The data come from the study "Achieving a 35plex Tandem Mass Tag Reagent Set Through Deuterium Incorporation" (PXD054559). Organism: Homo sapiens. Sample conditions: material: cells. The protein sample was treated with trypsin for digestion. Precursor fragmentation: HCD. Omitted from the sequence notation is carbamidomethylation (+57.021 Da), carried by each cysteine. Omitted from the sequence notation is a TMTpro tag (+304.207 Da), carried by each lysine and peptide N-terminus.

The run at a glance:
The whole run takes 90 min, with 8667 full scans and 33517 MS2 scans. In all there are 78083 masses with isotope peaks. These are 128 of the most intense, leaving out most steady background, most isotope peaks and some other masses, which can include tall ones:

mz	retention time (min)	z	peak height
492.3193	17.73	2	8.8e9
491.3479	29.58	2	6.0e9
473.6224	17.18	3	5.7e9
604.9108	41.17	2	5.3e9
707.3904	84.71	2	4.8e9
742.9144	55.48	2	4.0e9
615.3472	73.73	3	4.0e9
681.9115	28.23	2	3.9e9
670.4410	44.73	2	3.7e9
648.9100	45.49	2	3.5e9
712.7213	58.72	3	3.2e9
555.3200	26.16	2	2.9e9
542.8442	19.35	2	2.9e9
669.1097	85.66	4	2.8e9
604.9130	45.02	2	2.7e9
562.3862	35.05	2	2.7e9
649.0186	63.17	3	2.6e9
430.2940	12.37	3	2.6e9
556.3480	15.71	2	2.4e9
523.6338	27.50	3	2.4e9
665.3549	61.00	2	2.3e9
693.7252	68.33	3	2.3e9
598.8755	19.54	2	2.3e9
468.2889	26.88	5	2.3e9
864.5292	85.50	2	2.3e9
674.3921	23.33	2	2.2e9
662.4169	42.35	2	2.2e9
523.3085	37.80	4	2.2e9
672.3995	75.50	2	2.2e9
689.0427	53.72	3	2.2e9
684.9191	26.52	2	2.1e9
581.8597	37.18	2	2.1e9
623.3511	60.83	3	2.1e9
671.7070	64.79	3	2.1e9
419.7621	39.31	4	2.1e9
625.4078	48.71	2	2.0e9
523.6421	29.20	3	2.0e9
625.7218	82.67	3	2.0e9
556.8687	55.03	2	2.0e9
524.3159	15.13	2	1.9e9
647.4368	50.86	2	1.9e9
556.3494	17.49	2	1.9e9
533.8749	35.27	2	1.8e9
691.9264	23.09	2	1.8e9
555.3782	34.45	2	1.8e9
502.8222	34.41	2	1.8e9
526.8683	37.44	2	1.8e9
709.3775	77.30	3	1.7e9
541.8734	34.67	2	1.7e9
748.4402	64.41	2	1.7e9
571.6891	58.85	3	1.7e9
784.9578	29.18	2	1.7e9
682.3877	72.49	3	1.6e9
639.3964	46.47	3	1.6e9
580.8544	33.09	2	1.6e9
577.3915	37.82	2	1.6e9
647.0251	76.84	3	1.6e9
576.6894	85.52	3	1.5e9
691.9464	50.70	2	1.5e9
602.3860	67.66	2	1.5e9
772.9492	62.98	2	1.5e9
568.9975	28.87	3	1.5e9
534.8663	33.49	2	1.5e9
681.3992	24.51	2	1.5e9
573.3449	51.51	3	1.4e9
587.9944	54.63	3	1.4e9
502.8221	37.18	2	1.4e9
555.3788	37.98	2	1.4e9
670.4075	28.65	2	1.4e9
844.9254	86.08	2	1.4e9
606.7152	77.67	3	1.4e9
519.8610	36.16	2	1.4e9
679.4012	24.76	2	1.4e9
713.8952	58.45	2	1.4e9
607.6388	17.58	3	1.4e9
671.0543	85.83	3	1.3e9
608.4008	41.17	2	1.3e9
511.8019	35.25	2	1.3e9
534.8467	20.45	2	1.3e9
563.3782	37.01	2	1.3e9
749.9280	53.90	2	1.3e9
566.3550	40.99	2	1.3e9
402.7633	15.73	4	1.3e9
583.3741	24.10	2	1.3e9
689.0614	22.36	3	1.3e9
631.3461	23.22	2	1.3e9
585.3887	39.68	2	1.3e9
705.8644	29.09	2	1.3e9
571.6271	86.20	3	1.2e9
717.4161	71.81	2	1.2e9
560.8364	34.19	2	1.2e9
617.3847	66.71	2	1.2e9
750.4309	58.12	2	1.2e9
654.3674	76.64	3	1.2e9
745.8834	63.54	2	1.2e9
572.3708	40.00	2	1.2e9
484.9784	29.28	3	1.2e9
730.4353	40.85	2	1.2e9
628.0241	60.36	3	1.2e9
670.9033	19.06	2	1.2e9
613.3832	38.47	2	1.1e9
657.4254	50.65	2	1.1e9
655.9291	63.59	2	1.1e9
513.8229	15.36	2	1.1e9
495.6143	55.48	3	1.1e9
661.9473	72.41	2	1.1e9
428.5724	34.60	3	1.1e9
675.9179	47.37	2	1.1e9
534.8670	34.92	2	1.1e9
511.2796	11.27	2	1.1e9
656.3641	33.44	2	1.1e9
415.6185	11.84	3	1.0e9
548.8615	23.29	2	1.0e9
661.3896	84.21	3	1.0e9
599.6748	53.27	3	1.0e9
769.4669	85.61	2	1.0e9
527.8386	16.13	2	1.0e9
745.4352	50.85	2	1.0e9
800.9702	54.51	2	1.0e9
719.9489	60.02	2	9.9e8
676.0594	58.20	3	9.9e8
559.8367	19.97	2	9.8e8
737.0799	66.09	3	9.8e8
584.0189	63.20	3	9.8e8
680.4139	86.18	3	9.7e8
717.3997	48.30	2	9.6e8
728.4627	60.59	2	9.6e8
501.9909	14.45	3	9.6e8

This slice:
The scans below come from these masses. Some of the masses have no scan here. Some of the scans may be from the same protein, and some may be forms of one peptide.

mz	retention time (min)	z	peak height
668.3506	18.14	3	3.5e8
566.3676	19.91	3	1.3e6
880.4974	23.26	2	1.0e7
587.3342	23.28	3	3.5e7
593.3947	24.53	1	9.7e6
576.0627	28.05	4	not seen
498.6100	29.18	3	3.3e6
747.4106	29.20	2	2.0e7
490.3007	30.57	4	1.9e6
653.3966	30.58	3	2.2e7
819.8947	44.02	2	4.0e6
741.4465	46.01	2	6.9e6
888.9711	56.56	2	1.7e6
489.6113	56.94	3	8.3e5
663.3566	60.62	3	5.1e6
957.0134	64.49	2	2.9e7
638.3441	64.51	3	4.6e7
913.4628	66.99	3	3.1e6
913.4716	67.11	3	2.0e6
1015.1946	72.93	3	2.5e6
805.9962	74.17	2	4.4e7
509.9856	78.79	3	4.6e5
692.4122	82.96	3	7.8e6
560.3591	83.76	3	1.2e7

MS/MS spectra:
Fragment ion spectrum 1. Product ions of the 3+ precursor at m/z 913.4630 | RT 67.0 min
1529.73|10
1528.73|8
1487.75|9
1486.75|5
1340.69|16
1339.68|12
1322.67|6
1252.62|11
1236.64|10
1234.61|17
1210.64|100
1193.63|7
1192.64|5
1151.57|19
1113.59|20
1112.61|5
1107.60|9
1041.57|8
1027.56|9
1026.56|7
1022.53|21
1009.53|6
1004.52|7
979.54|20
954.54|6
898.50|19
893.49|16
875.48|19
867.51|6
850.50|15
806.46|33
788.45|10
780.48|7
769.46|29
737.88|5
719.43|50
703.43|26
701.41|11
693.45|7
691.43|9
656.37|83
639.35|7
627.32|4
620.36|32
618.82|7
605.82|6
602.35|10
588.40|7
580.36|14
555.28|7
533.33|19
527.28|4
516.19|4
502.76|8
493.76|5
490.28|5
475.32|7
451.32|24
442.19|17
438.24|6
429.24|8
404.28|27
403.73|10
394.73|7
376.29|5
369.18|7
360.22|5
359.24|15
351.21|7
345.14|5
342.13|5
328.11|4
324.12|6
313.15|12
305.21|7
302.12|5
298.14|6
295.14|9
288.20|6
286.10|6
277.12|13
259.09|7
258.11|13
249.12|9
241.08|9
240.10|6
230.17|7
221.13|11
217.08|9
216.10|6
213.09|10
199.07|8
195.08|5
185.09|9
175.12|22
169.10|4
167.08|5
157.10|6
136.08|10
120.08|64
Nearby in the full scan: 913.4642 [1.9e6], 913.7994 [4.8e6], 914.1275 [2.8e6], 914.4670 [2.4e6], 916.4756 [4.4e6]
Fragment assignments:
m/z 175.12: y1
m/z 288.20: y2
m/z 359.24: y3
m/z 656.37: y6
m/z 769.46: y7
m/z 898.50: y8
m/z 1026.56: y9
m/z 1113.59: y10
m/z 1210.64: y11
m/z 605.82: y11²⁺
m/z 1339.68: y12
m/z 1486.75: y13
m/z 404.28: b1
m/z 533.33: b2
m/z 620.36: b3
m/z 719.43: b4
m/z 806.46: b5
m/z 893.49: b6
m/z 1022.53: b7
m/z 1151.57: b8
m/z 1252.62: b9
m/z 1528.73: b11
m/z 639.35: y6-NH3
m/z 1009.53: y9-NH3
m/z 1192.64: y11-H2O
m/z 1193.63: y11-NH3
m/z 602.35: b3-H2O
m/z 701.41: b4-H2O
m/z 788.45: b5-H2O
m/z 875.48: b6-H2O
m/z 1004.52: b7-H2O
m/z 1234.61: b9-H2O
m/z 376.29: a1
m/z 691.43: a4
m/z 157.10: int(PS-CO)
m/z 167.08: int(PS-H2O)
m/z 169.10: int(PA)
m/z 185.09: int(PS)
m/z 199.07: int(ES-H2O)
m/z 216.10: int(SQ)
m/z 217.08: int(ES)
m/z 221.13: int(TF-CO)
m/z 240.10: int(QE-H2O)
m/z 241.08: int(EE-H2O)
m/z 249.12: int(TF)
m/z 258.11: int(QE)
m/z 259.09: int(EE)
m/z 277.12: int(FE)
m/z 295.14: int(PSQ-H2O)
m/z 298.14: int(PAE)
m/z 313.15: int(PSQ)
m/z 345.14: int(SQE)
m/z 369.18: int(PAEA)
m/z 442.19: int(EPSQ)
m/z 555.28: int(PSQEL)
m/z 120.08: imm. F
m/z 305.21: cleaved tag
m/z 1027.56: y9 iso1
m/z 1340.69: y12 iso1
m/z 1487.75: y13 iso1
m/z 1529.73: b11 iso1
Likeliest peptide: VESVSSEETFEPSQELPAEALR (high, 99%)
Protein: Glycogenin-2 (GYG2, O15488)

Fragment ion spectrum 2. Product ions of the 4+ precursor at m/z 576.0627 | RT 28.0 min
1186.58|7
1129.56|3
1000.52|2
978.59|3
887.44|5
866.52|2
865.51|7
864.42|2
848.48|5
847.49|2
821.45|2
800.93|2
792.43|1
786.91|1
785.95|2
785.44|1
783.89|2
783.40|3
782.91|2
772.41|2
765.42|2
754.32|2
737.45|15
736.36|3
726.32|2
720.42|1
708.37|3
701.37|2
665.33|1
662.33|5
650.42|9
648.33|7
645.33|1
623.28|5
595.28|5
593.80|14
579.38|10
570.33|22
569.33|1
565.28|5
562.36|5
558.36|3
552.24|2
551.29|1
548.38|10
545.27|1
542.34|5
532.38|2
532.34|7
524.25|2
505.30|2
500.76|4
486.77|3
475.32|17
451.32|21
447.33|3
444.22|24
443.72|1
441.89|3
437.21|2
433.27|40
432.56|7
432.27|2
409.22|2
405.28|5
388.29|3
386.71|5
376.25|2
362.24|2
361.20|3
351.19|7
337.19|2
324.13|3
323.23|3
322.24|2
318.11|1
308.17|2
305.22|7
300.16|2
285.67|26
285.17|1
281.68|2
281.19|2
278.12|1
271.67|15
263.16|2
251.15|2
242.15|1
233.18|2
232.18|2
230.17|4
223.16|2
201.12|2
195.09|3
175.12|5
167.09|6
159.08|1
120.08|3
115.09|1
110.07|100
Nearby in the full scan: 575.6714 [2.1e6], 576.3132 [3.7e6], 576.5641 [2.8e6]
Fragment assignments:
m/z 451.32: y1
m/z 579.38: y2
m/z 650.42: y3
m/z 737.45: y4
m/z 865.51: y5
m/z 978.59: y6
m/z 765.42: y11²⁺
m/z 800.93: y12²⁺
m/z 433.27: b1
m/z 570.33: b2
m/z 285.67: b2²⁺
m/z 701.37: b3
m/z 351.19: b3²⁺
m/z 772.41: b4
m/z 386.71: b4²⁺
m/z 887.44: b5
m/z 444.22: b5²⁺
m/z 1000.52: b6
m/z 500.76: b6²⁺
m/z 1129.56: b7
m/z 565.28: b7²⁺
m/z 1186.58: b8
m/z 593.80: b8²⁺
m/z 662.33: b9²⁺
m/z 441.89: b9³⁺
m/z 562.36: y2-NH3
m/z 281.68: y2-NH3²⁺
m/z 720.42: y4-NH3
m/z 847.49: y5-H2O
m/z 848.48: y5-NH3
m/z 792.43: y12-NH3²⁺
m/z 405.28: a1
m/z 542.34: a2
m/z 159.08: int(SA)
m/z 167.09: int(GH-CO)
m/z 195.09: int(GH)
m/z 223.16: int(HL-CO)
m/z 242.15: int(LQ)
m/z 251.15: int(HL)
m/z 300.16: int(ADL)
m/z 308.17: int(GHL)
m/z 318.11: int(MAD)
m/z 324.13: int(EGH)
m/z 437.21: int(LEGH)
m/z 110.07: imm. H
m/z 305.22: cleaved tag
Likeliest peptide: QHMADLEGHLQSAQK (high, 99%)
Protein: Golgin subfamily A member 3 (GOLGA3, Q08378)

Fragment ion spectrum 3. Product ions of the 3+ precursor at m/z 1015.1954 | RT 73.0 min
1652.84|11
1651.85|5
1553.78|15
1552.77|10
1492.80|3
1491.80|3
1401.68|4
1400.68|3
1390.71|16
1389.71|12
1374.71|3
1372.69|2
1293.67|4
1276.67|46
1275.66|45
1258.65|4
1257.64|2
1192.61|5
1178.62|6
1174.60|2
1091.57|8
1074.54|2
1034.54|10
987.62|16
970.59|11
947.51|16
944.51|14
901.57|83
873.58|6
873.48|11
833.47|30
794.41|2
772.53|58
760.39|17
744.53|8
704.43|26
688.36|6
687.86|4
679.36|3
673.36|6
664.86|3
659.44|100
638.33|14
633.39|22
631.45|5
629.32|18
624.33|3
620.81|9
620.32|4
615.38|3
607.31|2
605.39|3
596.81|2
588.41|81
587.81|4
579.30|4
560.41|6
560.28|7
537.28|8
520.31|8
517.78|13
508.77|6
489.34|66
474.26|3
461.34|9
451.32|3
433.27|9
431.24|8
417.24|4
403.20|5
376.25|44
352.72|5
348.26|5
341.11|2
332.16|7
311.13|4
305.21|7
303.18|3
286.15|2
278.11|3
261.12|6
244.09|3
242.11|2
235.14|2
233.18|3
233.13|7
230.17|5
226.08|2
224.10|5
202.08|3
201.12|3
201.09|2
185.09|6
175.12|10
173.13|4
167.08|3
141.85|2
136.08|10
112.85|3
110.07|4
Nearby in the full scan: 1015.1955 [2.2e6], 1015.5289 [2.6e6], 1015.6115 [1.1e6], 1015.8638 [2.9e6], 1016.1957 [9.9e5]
Fragment assignments:
m/z 175.12: y1
m/z 303.18: y2
m/z 431.24: y3
m/z 560.28: y4
m/z 673.36: y5
m/z 760.39: y6
m/z 873.48: y7
m/z 944.51: y8
m/z 1178.62: y10
m/z 1275.66: y11
m/z 1389.71: y12
m/z 1552.77: y13
m/z 1651.85: y14
m/z 433.27: b1
m/z 520.31: b2
m/z 633.39: b3
m/z 704.43: b4
m/z 833.47: b5
m/z 947.51: b6
m/z 1034.54: b7
m/z 1091.57: b8
m/z 1192.61: b9
m/z 1293.67: b10
m/z 1491.80: b12
m/z 286.15: y2-NH3
m/z 1258.65: y11-NH3
m/z 1372.69: y12-NH3
m/z 615.38: b3-H2O
m/z 1074.54: b8-NH3
m/z 1174.60: b9-H2O
m/z 1374.71: b11-H2O
m/z 605.39: a3
m/z 332.16: int(PYA)
m/z 403.20: int(PYAA)
m/z 136.08: imm. Y
m/z 305.21: cleaved tag
m/z 1276.67: y11 iso1
m/z 1390.71: y12 iso1
m/z 1492.80: b12 iso1
m/z 1553.78: y13 iso1
Likeliest peptide: QSLAENSGTTVVYNPYAALSIEQQR (high, 99%)
Protein: Probable ATP-dependent RNA helicase DHX35 (DHX35, Q9H5Z1)

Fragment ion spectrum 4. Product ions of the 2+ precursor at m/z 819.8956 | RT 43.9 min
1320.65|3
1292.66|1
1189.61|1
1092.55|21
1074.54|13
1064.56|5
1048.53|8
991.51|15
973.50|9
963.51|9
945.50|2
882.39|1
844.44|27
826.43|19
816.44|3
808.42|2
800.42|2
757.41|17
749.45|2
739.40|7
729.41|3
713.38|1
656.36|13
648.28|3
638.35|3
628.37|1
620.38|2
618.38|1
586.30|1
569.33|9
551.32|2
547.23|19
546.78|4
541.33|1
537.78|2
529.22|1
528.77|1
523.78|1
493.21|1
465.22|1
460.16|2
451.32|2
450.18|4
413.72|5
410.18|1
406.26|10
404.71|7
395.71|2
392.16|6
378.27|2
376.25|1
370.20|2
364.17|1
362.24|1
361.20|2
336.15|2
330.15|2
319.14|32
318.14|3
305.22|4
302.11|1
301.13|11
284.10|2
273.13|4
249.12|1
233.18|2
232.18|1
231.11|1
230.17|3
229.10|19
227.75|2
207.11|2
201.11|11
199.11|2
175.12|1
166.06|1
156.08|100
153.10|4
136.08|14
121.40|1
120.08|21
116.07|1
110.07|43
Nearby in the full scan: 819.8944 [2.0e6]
Fragment assignments:
m/z 156.08: y1
m/z 319.14: y2
m/z 450.18: y3
m/z 547.23: y4
m/z 648.28: y5
m/z 882.39: y7
m/z 406.26: b1
m/z 569.33: b2
m/z 656.36: b3
m/z 757.41: b4
m/z 844.44: b5
m/z 991.51: b6
m/z 1092.55: b7
m/z 1189.61: b8
m/z 1320.65: b9
m/z 301.13: y2-H2O
m/z 529.22: y4-H2O
m/z 551.32: b2-H2O
m/z 638.35: b3-H2O
m/z 739.40: b4-H2O
m/z 826.43: b5-H2O
m/z 973.50: b6-H2O
m/z 1074.54: b7-H2O
m/z 378.27: a1
m/z 541.33: a2
m/z 628.37: a3
m/z 729.41: a4
m/z 816.44: a5
m/z 963.51: a6
m/z 1064.56: a7
m/z 199.11: int(TP)
m/z 201.11: int(PM-CO)
m/z 229.10: int(PM)
m/z 231.11: int(FT-H2O)
m/z 249.12: int(FT)
m/z 318.14: int(TSF-H2O)
m/z 330.15: int(TPM)
m/z 336.15: int(TSF)
m/z 392.16: int(PMY)
m/z 493.21: int(TPMY)
m/z 110.07: imm. H
m/z 120.08: imm. F
m/z 136.08: imm. Y
m/z 305.22: cleaved tag
Likeliest peptide: TYSTSFTPMYH (high, 99%)
Protein: Glutathione reductase, mitochondrial (GSR, P00390)

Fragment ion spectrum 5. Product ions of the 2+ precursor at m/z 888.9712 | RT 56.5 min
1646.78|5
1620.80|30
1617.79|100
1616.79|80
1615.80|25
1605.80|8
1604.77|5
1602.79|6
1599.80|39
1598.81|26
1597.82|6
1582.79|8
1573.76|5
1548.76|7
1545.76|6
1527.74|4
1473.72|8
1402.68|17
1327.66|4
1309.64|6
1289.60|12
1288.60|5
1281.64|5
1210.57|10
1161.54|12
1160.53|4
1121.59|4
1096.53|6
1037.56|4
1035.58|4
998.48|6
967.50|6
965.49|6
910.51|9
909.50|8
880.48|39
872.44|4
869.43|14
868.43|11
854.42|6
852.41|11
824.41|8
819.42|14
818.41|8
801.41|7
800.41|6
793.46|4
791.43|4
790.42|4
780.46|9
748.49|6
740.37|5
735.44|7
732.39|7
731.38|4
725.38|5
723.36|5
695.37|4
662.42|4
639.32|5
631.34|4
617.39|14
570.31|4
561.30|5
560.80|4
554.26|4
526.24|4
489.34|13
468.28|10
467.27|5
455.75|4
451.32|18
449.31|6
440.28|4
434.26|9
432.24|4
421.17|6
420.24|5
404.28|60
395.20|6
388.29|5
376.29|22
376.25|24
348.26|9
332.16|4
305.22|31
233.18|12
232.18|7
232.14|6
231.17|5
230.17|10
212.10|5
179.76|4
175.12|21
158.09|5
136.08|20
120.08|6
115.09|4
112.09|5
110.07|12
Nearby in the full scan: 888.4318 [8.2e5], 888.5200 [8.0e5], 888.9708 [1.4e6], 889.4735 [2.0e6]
Fragment assignments:
m/z 175.12: y1
m/z 232.14: y2
m/z 395.20: y3
m/z 526.24: y4
m/z 639.32: y5
m/z 740.37: y6
m/z 868.43: y7
m/z 1160.53: y9
m/z 1288.60: y10
m/z 376.25: b1
m/z 489.34: b2
m/z 617.39: b3
m/z 780.46: b4
m/z 909.50: b5
m/z 1037.56: b6
m/z 1602.79: b11
m/z 158.09: y1-NH3
m/z 723.36: y6-NH3
m/z 1121.59: b7-NH3
m/z 348.26: a1
m/z 112.09: imm. R-NH3
m/z 136.08: imm. Y
m/z 305.22: cleaved tag
Likeliest peptide: ALQYEQTLMYGR (high, 99%)
Protein: Chloride channel protein 2 (CLCN2, P51788)

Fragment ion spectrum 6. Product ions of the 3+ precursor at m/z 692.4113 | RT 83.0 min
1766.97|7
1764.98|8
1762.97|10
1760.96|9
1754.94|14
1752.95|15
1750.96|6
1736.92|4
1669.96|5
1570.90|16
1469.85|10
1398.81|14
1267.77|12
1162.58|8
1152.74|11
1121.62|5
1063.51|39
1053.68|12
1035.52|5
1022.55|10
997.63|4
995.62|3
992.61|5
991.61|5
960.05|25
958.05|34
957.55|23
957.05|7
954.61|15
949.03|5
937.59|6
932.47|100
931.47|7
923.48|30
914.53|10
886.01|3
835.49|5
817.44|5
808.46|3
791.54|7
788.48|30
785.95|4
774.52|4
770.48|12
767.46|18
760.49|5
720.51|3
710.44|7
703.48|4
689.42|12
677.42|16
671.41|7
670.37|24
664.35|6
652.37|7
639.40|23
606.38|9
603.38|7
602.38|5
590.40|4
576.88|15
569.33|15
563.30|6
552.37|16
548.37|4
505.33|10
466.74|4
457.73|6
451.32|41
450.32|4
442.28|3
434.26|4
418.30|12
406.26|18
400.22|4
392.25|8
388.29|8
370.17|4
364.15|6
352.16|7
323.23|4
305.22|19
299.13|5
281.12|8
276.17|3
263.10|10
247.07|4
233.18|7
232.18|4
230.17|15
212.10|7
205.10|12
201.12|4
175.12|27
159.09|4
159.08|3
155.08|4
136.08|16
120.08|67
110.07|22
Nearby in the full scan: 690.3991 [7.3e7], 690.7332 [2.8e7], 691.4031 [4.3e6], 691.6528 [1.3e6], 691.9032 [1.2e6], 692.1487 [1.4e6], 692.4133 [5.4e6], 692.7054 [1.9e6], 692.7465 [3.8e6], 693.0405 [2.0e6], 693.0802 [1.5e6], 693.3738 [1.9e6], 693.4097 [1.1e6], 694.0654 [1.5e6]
Fragment assignments:
m/z 175.12: y1
m/z 720.51: y3
m/z 791.54: y4
m/z 954.61: y5
m/z 1053.68: y6
m/z 1152.74: y7
m/z 576.88: y7²⁺
m/z 1267.77: y8
m/z 1398.81: y9
m/z 1469.85: y10
m/z 1570.90: y11
m/z 785.95: y11²⁺
m/z 1669.96: y12
m/z 835.49: y12²⁺
m/z 406.26: b1
m/z 505.33: b2
m/z 606.38: b3
m/z 677.42: b4
m/z 808.46: b5
m/z 923.48: b6
m/z 1022.55: b7
m/z 1121.62: b8
m/z 590.40: y2-NH3
m/z 703.48: y3-NH3
m/z 774.52: y4-NH3
m/z 937.59: y5-NH3
m/z 136.08: imm. Y
m/z 305.22: cleaved tag
Likeliest peptide: TVTAMDVVYALKR (high, 99%)
Protein: Histone H4 (H4C1, P62805)
Probable second peptide in the scan: TYTFDMVFGASTK (3+), giving y1 451.32, y2 552.37, b2 569.33, y3 639.40, b3 670.37, y4 710.44, y5 767.46, y6 914.53, b5 932.47, b6 1063.51, b7 1162.58

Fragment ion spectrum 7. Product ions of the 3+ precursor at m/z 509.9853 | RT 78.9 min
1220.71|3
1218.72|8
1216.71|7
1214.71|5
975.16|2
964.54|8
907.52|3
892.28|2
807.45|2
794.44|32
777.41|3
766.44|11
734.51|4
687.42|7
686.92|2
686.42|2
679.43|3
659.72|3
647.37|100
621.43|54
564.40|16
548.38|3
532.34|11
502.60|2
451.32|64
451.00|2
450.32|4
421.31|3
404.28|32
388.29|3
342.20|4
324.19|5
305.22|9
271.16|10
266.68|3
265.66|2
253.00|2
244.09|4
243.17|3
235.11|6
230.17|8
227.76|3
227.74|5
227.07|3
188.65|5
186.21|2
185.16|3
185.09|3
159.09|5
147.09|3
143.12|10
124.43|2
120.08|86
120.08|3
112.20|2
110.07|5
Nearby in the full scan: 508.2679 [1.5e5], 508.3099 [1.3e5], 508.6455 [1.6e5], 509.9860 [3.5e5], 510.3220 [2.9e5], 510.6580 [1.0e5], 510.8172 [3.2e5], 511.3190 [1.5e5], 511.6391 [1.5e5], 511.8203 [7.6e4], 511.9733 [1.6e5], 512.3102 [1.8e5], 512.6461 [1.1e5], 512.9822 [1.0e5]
Fragment assignments:
m/z 451.32: y1
m/z 564.40: y2
m/z 621.43: y3
m/z 734.51: y4
m/z 404.28: b1
m/z 532.34: b2
m/z 647.37: b3
m/z 794.44: b4
m/z 907.52: b5
m/z 964.54: b6
m/z 777.41: b4-NH3
m/z 766.44: a4
m/z 244.09: int(QD)
m/z 120.08: imm. F
m/z 305.22: cleaved tag
Likeliest peptide: VQDFLGLK (low, 50%) or VQDFLGIK (low, 50%)
Mass alone cannot separate the I and L versions.
Protein: Heparan sulfate glucosamine 3-O-sulfotransferase 6 (HS3ST6, Q96QI5) (or a close relative)

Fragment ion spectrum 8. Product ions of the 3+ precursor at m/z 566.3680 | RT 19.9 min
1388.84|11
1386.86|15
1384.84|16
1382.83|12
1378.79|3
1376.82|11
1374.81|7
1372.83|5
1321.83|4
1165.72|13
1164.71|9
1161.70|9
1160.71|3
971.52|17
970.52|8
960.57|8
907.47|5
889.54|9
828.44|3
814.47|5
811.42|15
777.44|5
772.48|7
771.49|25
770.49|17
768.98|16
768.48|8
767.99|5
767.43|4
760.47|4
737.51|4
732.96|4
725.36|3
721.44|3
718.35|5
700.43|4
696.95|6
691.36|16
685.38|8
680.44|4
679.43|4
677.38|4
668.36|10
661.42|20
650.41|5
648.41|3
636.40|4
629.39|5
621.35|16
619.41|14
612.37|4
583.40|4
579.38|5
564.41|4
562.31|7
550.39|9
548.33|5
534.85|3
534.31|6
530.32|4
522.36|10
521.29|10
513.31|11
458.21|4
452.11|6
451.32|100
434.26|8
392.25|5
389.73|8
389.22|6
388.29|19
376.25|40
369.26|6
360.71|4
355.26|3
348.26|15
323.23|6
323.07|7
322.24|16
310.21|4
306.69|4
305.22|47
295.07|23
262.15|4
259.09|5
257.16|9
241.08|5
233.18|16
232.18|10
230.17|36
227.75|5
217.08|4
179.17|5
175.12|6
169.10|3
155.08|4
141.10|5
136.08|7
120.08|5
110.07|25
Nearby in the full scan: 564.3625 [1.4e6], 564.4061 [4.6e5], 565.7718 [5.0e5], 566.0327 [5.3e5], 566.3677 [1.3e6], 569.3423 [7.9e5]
Fragment assignments:
m/z 451.32: y1
m/z 534.85: y4²⁺
m/z 1321.83: y7
m/z 661.42: y7²⁺
m/z 376.25: b1
m/z 530.32: b3
m/z 629.39: b4
m/z 700.43: b5
m/z 814.47: b6
m/z 348.26: a1
m/z 305.22: cleaved tag
Likeliest peptide: APGVANKK (fairly high, 95%)
Protein: Coxsackievirus and adenovirus receptor (CXADR, P78310)

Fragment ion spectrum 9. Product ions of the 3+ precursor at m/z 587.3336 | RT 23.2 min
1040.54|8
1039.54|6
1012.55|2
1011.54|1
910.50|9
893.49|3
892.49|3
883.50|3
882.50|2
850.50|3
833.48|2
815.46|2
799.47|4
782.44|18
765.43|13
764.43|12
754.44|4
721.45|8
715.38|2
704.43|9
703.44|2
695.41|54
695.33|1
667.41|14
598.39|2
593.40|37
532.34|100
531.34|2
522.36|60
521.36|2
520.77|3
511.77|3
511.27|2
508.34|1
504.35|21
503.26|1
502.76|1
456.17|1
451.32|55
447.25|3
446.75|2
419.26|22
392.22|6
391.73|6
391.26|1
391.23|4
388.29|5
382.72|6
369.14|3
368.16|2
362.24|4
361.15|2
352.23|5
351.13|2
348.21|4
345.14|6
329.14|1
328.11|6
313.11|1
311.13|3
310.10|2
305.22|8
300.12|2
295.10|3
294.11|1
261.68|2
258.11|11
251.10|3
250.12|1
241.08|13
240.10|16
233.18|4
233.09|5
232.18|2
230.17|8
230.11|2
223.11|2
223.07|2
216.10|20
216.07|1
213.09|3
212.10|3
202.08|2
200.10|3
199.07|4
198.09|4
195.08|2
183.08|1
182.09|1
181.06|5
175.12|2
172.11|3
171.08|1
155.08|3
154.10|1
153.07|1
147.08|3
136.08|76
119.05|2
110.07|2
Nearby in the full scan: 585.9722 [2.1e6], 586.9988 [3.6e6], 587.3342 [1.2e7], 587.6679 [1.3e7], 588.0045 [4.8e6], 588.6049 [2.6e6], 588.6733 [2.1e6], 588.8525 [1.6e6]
Fragment assignments:
m/z 451.32: y1
m/z 522.36: y2
m/z 261.68: y2²⁺
m/z 593.40: y3
m/z 721.45: y4
m/z 850.50: y5
m/z 362.24: b1
m/z 419.26: b2
m/z 532.34: b3
m/z 695.41: b4
m/z 782.44: b5
m/z 910.50: b6
m/z 1039.54: b7
m/z 703.44: y4-H2O
m/z 704.43: y4-NH3
m/z 764.43: b5-H2O
m/z 892.49: b6-H2O
m/z 391.26: a2
m/z 504.35: a3
m/z 667.41: a4
m/z 754.44: a5
m/z 882.50: a6
m/z 1011.54: a7
m/z 172.11: int(QA-CO)
m/z 198.09: int(SQ-H2O)
m/z 200.10: int(QA)
m/z 216.10: int(SQ)
m/z 223.11: int(YS-CO)
m/z 230.11: int(QE-CO)
m/z 233.09: int(YS-H2O)
m/z 240.10: int(QE-H2O)
m/z 251.10: int(YS)
m/z 258.11: int(QE)
m/z 311.13: int(EQA-H2O)
m/z 329.14: int(EQA)
m/z 345.14: int(SQE)
m/z 136.08: imm. Y
m/z 305.22: cleaved tag
m/z 1040.54: b7 iso1
Likeliest peptide: GGLYSQEQAAK (high, 99%)
Protein: Guanine nucleotide-binding protein-like 3-like protein (GNL3L, Q9NVN8)

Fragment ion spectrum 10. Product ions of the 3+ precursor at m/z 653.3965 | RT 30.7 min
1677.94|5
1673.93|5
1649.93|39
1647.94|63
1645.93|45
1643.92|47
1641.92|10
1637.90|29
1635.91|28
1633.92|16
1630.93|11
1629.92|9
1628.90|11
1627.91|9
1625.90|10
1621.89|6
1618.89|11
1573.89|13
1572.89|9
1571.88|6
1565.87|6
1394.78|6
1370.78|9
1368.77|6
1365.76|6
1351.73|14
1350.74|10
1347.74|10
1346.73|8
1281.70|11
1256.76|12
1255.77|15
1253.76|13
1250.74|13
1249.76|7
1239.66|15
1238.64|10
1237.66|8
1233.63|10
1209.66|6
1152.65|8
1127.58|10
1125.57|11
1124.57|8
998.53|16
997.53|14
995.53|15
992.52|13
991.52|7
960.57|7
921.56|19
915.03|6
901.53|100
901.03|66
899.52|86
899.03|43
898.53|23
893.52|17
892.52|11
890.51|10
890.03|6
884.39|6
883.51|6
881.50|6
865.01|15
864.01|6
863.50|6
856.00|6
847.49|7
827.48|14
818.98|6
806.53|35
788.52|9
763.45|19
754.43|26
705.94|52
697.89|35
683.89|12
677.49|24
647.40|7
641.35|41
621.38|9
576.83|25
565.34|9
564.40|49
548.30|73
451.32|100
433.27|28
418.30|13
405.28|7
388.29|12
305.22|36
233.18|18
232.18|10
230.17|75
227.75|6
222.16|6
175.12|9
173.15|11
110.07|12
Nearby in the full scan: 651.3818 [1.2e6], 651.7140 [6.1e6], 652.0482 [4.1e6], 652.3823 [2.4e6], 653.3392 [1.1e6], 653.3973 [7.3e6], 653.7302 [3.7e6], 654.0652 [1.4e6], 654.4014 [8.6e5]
Fragment assignments:
m/z 451.32: y1
m/z 564.40: y2
m/z 677.49: y3
m/z 806.53: y4
m/z 921.56: y5
m/z 705.94: y7²⁺
m/z 763.45: y8²⁺
m/z 433.27: b1
m/z 548.30: b2
m/z 1152.65: b5
m/z 576.83: b5²⁺
m/z 1281.70: b6
m/z 641.35: b6²⁺
m/z 1394.78: b7
m/z 697.89: b7²⁺
m/z 754.43: b8²⁺
m/z 788.52: y4-H2O
m/z 405.28: a1
m/z 647.40: prec-H2O³⁺
m/z 305.22: cleaved tag
Likeliest peptide: QDGKDEIIK (high, 99%)
Protein: Cytoplasmic FMR1-interacting protein 2 (CYFIP2, Q96F07)

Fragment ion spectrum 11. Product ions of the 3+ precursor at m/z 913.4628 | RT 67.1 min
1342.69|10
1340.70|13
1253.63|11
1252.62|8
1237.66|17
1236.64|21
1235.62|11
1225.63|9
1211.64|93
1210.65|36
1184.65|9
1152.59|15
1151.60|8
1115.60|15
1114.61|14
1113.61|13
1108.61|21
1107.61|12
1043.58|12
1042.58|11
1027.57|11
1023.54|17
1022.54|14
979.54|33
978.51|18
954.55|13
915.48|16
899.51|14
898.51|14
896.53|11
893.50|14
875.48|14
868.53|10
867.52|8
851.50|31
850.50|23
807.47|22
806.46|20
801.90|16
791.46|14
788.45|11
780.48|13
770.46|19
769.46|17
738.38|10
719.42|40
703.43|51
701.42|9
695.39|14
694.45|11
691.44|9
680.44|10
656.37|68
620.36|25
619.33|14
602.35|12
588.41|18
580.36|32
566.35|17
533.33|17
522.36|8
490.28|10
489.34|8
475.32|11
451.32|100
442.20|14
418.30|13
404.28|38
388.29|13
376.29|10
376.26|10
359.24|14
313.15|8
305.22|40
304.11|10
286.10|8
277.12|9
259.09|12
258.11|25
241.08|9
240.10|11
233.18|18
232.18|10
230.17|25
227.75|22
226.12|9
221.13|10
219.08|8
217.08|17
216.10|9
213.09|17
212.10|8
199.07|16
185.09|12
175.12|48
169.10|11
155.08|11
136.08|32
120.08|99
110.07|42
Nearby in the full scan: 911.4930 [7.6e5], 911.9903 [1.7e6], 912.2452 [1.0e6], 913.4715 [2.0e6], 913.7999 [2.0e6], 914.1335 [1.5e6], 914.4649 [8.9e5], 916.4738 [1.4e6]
Same precursor as scan 1 and at about the same time. The peaks in common include scan 1's b9, y1, y3, y6, y7, y8, y10 and y11.
Fragment assignments:
m/z 175.12: y1
m/z 359.24: y3
m/z 656.37: y6
m/z 769.46: y7
m/z 898.51: y8
m/z 1113.61: y10
m/z 1210.65: y11
m/z 404.28: b1
m/z 533.33: b2
m/z 620.36: b3
m/z 719.42: b4
m/z 806.46: b5
m/z 893.50: b6
m/z 1022.54: b7
m/z 1151.60: b8
m/z 1252.62: b9
m/z 602.35: b3-H2O
m/z 701.42: b4-H2O
m/z 788.45: b5-H2O
m/z 875.48: b6-H2O
m/z 376.29: a1
m/z 691.44: a4
m/z 286.10: int(SSE-H2O)
m/z 304.11: int(SSE)
m/z 313.15: int(PSQ)
m/z 442.20: int(EPSQ)
m/z 120.08: imm. F
m/z 305.22: cleaved tag
m/z 899.51: y8 iso1
m/z 1023.54: b7 iso1
m/z 1114.61: y10 iso1
m/z 1115.60: y10 iso2
m/z 1253.63: b9 iso1
Likeliest peptide: VESVSSEETFEPSQELPAEALR (high, 99%)
Protein: Glycogenin-2 (GYG2, O15488)

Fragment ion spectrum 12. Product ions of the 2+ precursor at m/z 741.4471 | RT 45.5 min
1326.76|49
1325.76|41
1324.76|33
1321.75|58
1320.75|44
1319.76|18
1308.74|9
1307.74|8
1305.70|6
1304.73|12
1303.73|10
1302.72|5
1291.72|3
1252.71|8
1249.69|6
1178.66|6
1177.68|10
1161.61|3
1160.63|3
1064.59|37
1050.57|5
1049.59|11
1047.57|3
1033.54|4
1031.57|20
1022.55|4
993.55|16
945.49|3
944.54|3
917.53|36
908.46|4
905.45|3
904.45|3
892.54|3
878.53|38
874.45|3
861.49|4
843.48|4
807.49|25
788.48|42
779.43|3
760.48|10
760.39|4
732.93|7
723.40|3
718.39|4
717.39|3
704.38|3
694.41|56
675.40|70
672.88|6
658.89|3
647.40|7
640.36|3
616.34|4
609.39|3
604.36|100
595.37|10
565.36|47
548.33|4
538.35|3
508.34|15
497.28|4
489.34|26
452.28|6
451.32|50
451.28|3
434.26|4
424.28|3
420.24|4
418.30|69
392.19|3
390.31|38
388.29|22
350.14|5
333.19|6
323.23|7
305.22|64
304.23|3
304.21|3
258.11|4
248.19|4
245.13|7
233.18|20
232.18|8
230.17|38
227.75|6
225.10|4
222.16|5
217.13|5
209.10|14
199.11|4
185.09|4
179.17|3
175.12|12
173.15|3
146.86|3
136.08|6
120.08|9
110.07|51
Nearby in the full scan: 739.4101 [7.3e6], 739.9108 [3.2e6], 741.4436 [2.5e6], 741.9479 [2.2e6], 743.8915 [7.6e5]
Fragment assignments:
m/z 451.32: y1
m/z 565.36: y2
m/z 694.41: y3
m/z 807.49: y4
m/z 878.53: y5
m/z 993.55: y6
m/z 497.28: y6²⁺
m/z 1064.59: y7
m/z 418.30: b1
m/z 489.34: b2
m/z 604.36: b3
m/z 675.40: b4
m/z 788.48: b5
m/z 917.53: b6
m/z 1031.57: b7
m/z 548.33: y2-NH3
m/z 1047.57: y7-NH3
m/z 390.31: a1
m/z 647.40: a4
m/z 760.48: a5
m/z 732.93: prec-NH3²⁺
m/z 258.11: int(ADA)
m/z 305.22: cleaved tag
Likeliest peptide: IADAIENK (high, 99%)
Protein: Guanine nucleotide-binding protein-like 3-like protein (GNL3L, Q9NVN8)

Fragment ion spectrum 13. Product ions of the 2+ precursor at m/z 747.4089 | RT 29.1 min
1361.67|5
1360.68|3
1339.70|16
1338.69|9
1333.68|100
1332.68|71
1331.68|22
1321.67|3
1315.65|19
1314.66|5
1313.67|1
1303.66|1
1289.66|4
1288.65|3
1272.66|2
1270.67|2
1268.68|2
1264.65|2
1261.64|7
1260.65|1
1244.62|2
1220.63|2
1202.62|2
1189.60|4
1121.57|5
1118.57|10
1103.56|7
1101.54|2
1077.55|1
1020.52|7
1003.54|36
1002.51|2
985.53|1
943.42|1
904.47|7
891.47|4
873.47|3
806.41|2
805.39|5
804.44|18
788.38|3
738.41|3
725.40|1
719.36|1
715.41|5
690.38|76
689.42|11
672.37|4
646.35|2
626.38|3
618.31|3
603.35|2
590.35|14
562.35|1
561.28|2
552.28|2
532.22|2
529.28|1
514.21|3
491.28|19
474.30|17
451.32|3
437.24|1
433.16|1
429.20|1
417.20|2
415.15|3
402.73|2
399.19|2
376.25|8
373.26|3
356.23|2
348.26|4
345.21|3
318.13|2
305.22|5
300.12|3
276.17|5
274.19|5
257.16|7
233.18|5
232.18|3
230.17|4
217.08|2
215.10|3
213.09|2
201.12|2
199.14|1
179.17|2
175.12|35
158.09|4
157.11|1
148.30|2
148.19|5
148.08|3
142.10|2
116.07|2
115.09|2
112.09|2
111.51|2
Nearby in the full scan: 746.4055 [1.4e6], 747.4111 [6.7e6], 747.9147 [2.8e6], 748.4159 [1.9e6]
Fragment assignments:
m/z 175.12: y1
m/z 274.19: y2
m/z 373.26: y3
m/z 474.30: y4
m/z 603.35: y5
m/z 690.38: y6
m/z 904.47: y8
m/z 1003.54: y9
m/z 1118.57: y10
m/z 376.25: b1
m/z 491.28: b2
m/z 590.35: b3
m/z 689.42: b4
m/z 804.44: b5
m/z 891.47: b6
m/z 1020.52: b7
m/z 1121.57: b8
m/z 1220.63: b9
m/z 157.11: y1-H2O
m/z 158.09: y1-NH3
m/z 257.16: y2-NH3
m/z 356.23: y3-NH3
m/z 672.37: y6-H2O
m/z 788.38: y7-NH3
m/z 985.53: y9-H2O
m/z 1101.54: y10-NH3
m/z 873.47: b6-H2O
m/z 1002.51: b7-H2O
m/z 1103.56: b8-H2O
m/z 1202.62: b9-H2O
m/z 348.26: a1
m/z 562.35: a3
m/z 738.41: prec-H2O²⁺
m/z 199.14: int(VV)
m/z 201.12: int(TV)
m/z 215.10: int(DV)
m/z 217.08: int(SE)
m/z 300.12: int(SET-H2O)
m/z 318.13: int(SET)
m/z 417.20: int(SETV)
m/z 433.16: int(DSET)
m/z 112.09: imm. R-NH3
m/z 305.22: cleaved tag
Likeliest peptide: ADVVDSETVVR (high, 99%)
Protein: Epithelial splicing regulatory protein 2 (ESRP2, Q9H6T0)

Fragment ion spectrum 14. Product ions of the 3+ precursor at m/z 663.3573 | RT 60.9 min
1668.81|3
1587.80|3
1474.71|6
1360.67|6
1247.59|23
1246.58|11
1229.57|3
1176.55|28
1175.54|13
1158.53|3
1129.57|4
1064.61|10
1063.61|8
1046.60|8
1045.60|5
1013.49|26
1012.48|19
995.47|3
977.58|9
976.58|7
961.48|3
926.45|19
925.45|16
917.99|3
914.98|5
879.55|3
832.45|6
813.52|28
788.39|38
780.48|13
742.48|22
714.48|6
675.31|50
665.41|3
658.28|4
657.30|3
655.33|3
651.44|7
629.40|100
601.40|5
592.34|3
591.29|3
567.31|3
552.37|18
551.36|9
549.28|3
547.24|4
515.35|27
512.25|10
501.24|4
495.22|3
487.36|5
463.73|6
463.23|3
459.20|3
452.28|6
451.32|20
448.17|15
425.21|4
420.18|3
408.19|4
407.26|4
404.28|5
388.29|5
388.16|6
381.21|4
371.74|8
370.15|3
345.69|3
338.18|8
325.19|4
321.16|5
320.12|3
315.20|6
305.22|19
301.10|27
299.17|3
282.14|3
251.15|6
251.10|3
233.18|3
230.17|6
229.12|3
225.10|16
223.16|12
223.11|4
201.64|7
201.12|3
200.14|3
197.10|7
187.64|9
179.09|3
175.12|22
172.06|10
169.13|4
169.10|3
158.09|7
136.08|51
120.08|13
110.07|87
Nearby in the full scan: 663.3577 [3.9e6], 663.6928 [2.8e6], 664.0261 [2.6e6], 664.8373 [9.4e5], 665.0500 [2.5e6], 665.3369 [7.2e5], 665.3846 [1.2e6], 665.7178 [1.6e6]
Fragment assignments:
m/z 175.12: y1
m/z 338.18: y2
m/z 425.21: y3
m/z 512.25: y4
m/z 675.31: y5
m/z 788.39: y6
m/z 925.45: y7
m/z 463.23: y7²⁺
m/z 1012.48: y8
m/z 1175.54: y9
m/z 1246.58: y10
m/z 515.35: b2
m/z 629.40: b3
m/z 742.48: b4
m/z 813.52: b5
m/z 976.58: b6
m/z 1063.61: b7
m/z 158.09: y1-NH3
m/z 321.16: y2-NH3
m/z 408.19: y3-NH3
m/z 495.22: y4-NH3
m/z 657.30: y5-H2O
m/z 658.28: y5-NH3
m/z 1158.53: y9-NH3
m/z 1045.60: b7-H2O
m/z 487.36: a2
m/z 601.40: a3
m/z 714.48: a4
m/z 197.10: int(SH-CO)
m/z 223.11: int(YS-CO)
m/z 223.16: int(HI-CO)
m/z 225.10: int(SH)
m/z 251.10: int(YS)
m/z 251.15: int(HI)
m/z 299.17: int(NIA)
m/z 370.15: int(YSH-H2O)
m/z 388.16: int(YSH)
m/z 459.20: int(AYSH)
m/z 501.24: int(YSHI)
m/z 110.07: imm. H
m/z 136.08: imm. Y
m/z 305.22: cleaved tag
m/z 977.58: b6 iso1
m/z 1064.61: b7 iso1
Likeliest peptide: PLNIAYSHIYSSYR (high, 99%)
Protein: Cytoplasmic FMR1-interacting protein 2 (CYFIP2, Q96F07)

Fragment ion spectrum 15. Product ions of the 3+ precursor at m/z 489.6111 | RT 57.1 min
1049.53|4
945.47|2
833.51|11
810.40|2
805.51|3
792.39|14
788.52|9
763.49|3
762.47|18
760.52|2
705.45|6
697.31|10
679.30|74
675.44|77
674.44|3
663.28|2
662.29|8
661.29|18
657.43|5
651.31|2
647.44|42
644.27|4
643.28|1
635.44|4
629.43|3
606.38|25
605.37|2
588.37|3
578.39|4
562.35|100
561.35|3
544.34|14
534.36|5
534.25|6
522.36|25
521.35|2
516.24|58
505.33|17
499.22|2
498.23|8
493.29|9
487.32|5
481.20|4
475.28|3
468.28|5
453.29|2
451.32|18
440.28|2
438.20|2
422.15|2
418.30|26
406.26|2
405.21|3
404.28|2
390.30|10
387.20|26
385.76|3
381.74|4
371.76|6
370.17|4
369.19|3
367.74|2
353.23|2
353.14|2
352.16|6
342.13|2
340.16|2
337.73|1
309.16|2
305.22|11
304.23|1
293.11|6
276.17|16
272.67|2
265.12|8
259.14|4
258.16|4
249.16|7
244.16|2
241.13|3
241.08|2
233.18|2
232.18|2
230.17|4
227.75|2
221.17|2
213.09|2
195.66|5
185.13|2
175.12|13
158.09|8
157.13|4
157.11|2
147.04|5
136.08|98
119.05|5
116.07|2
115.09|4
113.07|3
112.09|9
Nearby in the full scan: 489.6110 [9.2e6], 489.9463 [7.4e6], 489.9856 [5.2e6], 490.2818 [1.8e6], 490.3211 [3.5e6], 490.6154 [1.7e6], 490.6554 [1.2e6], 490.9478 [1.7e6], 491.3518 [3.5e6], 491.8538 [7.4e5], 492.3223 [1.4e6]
Fragment assignments: no ion series assigned
Likeliest peptide: no peptide assigned

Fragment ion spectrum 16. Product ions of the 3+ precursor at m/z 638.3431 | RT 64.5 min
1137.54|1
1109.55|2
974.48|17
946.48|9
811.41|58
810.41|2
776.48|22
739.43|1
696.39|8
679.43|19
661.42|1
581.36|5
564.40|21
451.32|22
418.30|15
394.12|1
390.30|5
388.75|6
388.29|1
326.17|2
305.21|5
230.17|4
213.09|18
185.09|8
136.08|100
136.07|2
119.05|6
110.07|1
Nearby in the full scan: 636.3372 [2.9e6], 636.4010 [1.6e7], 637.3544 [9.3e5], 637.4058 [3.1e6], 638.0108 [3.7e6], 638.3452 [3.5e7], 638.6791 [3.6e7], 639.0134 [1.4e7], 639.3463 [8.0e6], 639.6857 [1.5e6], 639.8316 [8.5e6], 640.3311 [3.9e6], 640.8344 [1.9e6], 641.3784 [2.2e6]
Fragment assignments:
m/z 451.32: y1
m/z 564.40: y2
m/z 679.43: y3
m/z 776.48: y4
m/z 388.75: y4²⁺
m/z 418.30: b1
m/z 581.36: b2
m/z 696.39: b3
m/z 811.41: b4
m/z 974.48: b5
m/z 1137.54: b6
m/z 661.42: y3-H2O
m/z 390.30: a1
m/z 946.48: a5
m/z 1109.55: a6
m/z 185.09: int(PD-CO)
m/z 213.09: int(PD)
m/z 326.17: int(PDL)
m/z 394.12: int(YDD)
m/z 136.08: imm. Y
m/z 305.21: cleaved tag
Likeliest peptide: IYDDYYPDLK (high, 99%)
Protein: Coxsackievirus and adenovirus receptor (CXADR, P78310)

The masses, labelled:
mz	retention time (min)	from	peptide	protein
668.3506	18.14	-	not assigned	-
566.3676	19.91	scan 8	APGVANKK	CXADR
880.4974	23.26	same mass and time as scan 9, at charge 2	GGLYSQEQAAK	GNL3L
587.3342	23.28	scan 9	GGLYSQEQAAK	GNL3L
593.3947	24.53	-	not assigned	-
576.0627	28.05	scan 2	QHMADLEGHLQSAQK	GOLGA3
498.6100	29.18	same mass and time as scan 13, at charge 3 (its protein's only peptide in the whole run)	ADVVDSETVVR	ESRP2 (rests on one peptide)
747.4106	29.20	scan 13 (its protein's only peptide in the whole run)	ADVVDSETVVR	ESRP2 (rests on one peptide)
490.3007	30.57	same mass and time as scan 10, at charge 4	QDGKDEIIK	CYFIP2
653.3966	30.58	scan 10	QDGKDEIIK	CYFIP2
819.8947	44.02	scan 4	TYSTSFTPMYH	GSR
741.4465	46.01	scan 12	IADAIENK	GNL3L
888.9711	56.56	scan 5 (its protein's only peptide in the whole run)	ALQYEQTLMYGR	CLCN2 (rests on one peptide)
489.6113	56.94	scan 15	not assigned	-
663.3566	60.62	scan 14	PLNIAYSHIYSSYR	CYFIP2
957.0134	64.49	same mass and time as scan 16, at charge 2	IYDDYYPDLK	CXADR
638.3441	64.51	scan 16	IYDDYYPDLK	CXADR
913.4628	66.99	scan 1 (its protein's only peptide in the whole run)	VESVSSEETFEPSQELPAEALR	GYG2 (rests on one peptide)
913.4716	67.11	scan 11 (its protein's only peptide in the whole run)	VESVSSEETFEPSQELPAEALR	GYG2 (rests on one peptide)
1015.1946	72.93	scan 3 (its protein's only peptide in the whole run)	QSLAENSGTTVVYNPYAALSIEQQR	DHX35 (rests on one peptide)
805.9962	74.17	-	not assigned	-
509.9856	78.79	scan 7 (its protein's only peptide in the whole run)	VQDFLGLK (I or L uncertain)	HS3ST6 (or a close relative) (rests on one peptide)
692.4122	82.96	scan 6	TVTAMDVVYALKR	H4C1
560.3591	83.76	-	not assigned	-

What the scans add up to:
- Scans 8 and 16: 2 peptides of Coxsackievirus and adenovirus receptor (CXADR, P78310). These scans cover residues 79-88 and 125-132 of its 365 residues.
- Scans 9 and 12: 2 peptides of Guanine nucleotide-binding protein-like 3-like protein (GNL3L, Q9NVN8). These scans cover residues 376-386 and 470-477 of its 582 residues.
- Scans 10 and 14: 2 peptides of Cytoplasmic FMR1-interacting protein 2 (CYFIP2, Q96F07). These scans cover residues 917-930 and 1213-1221 of its 1278 residues.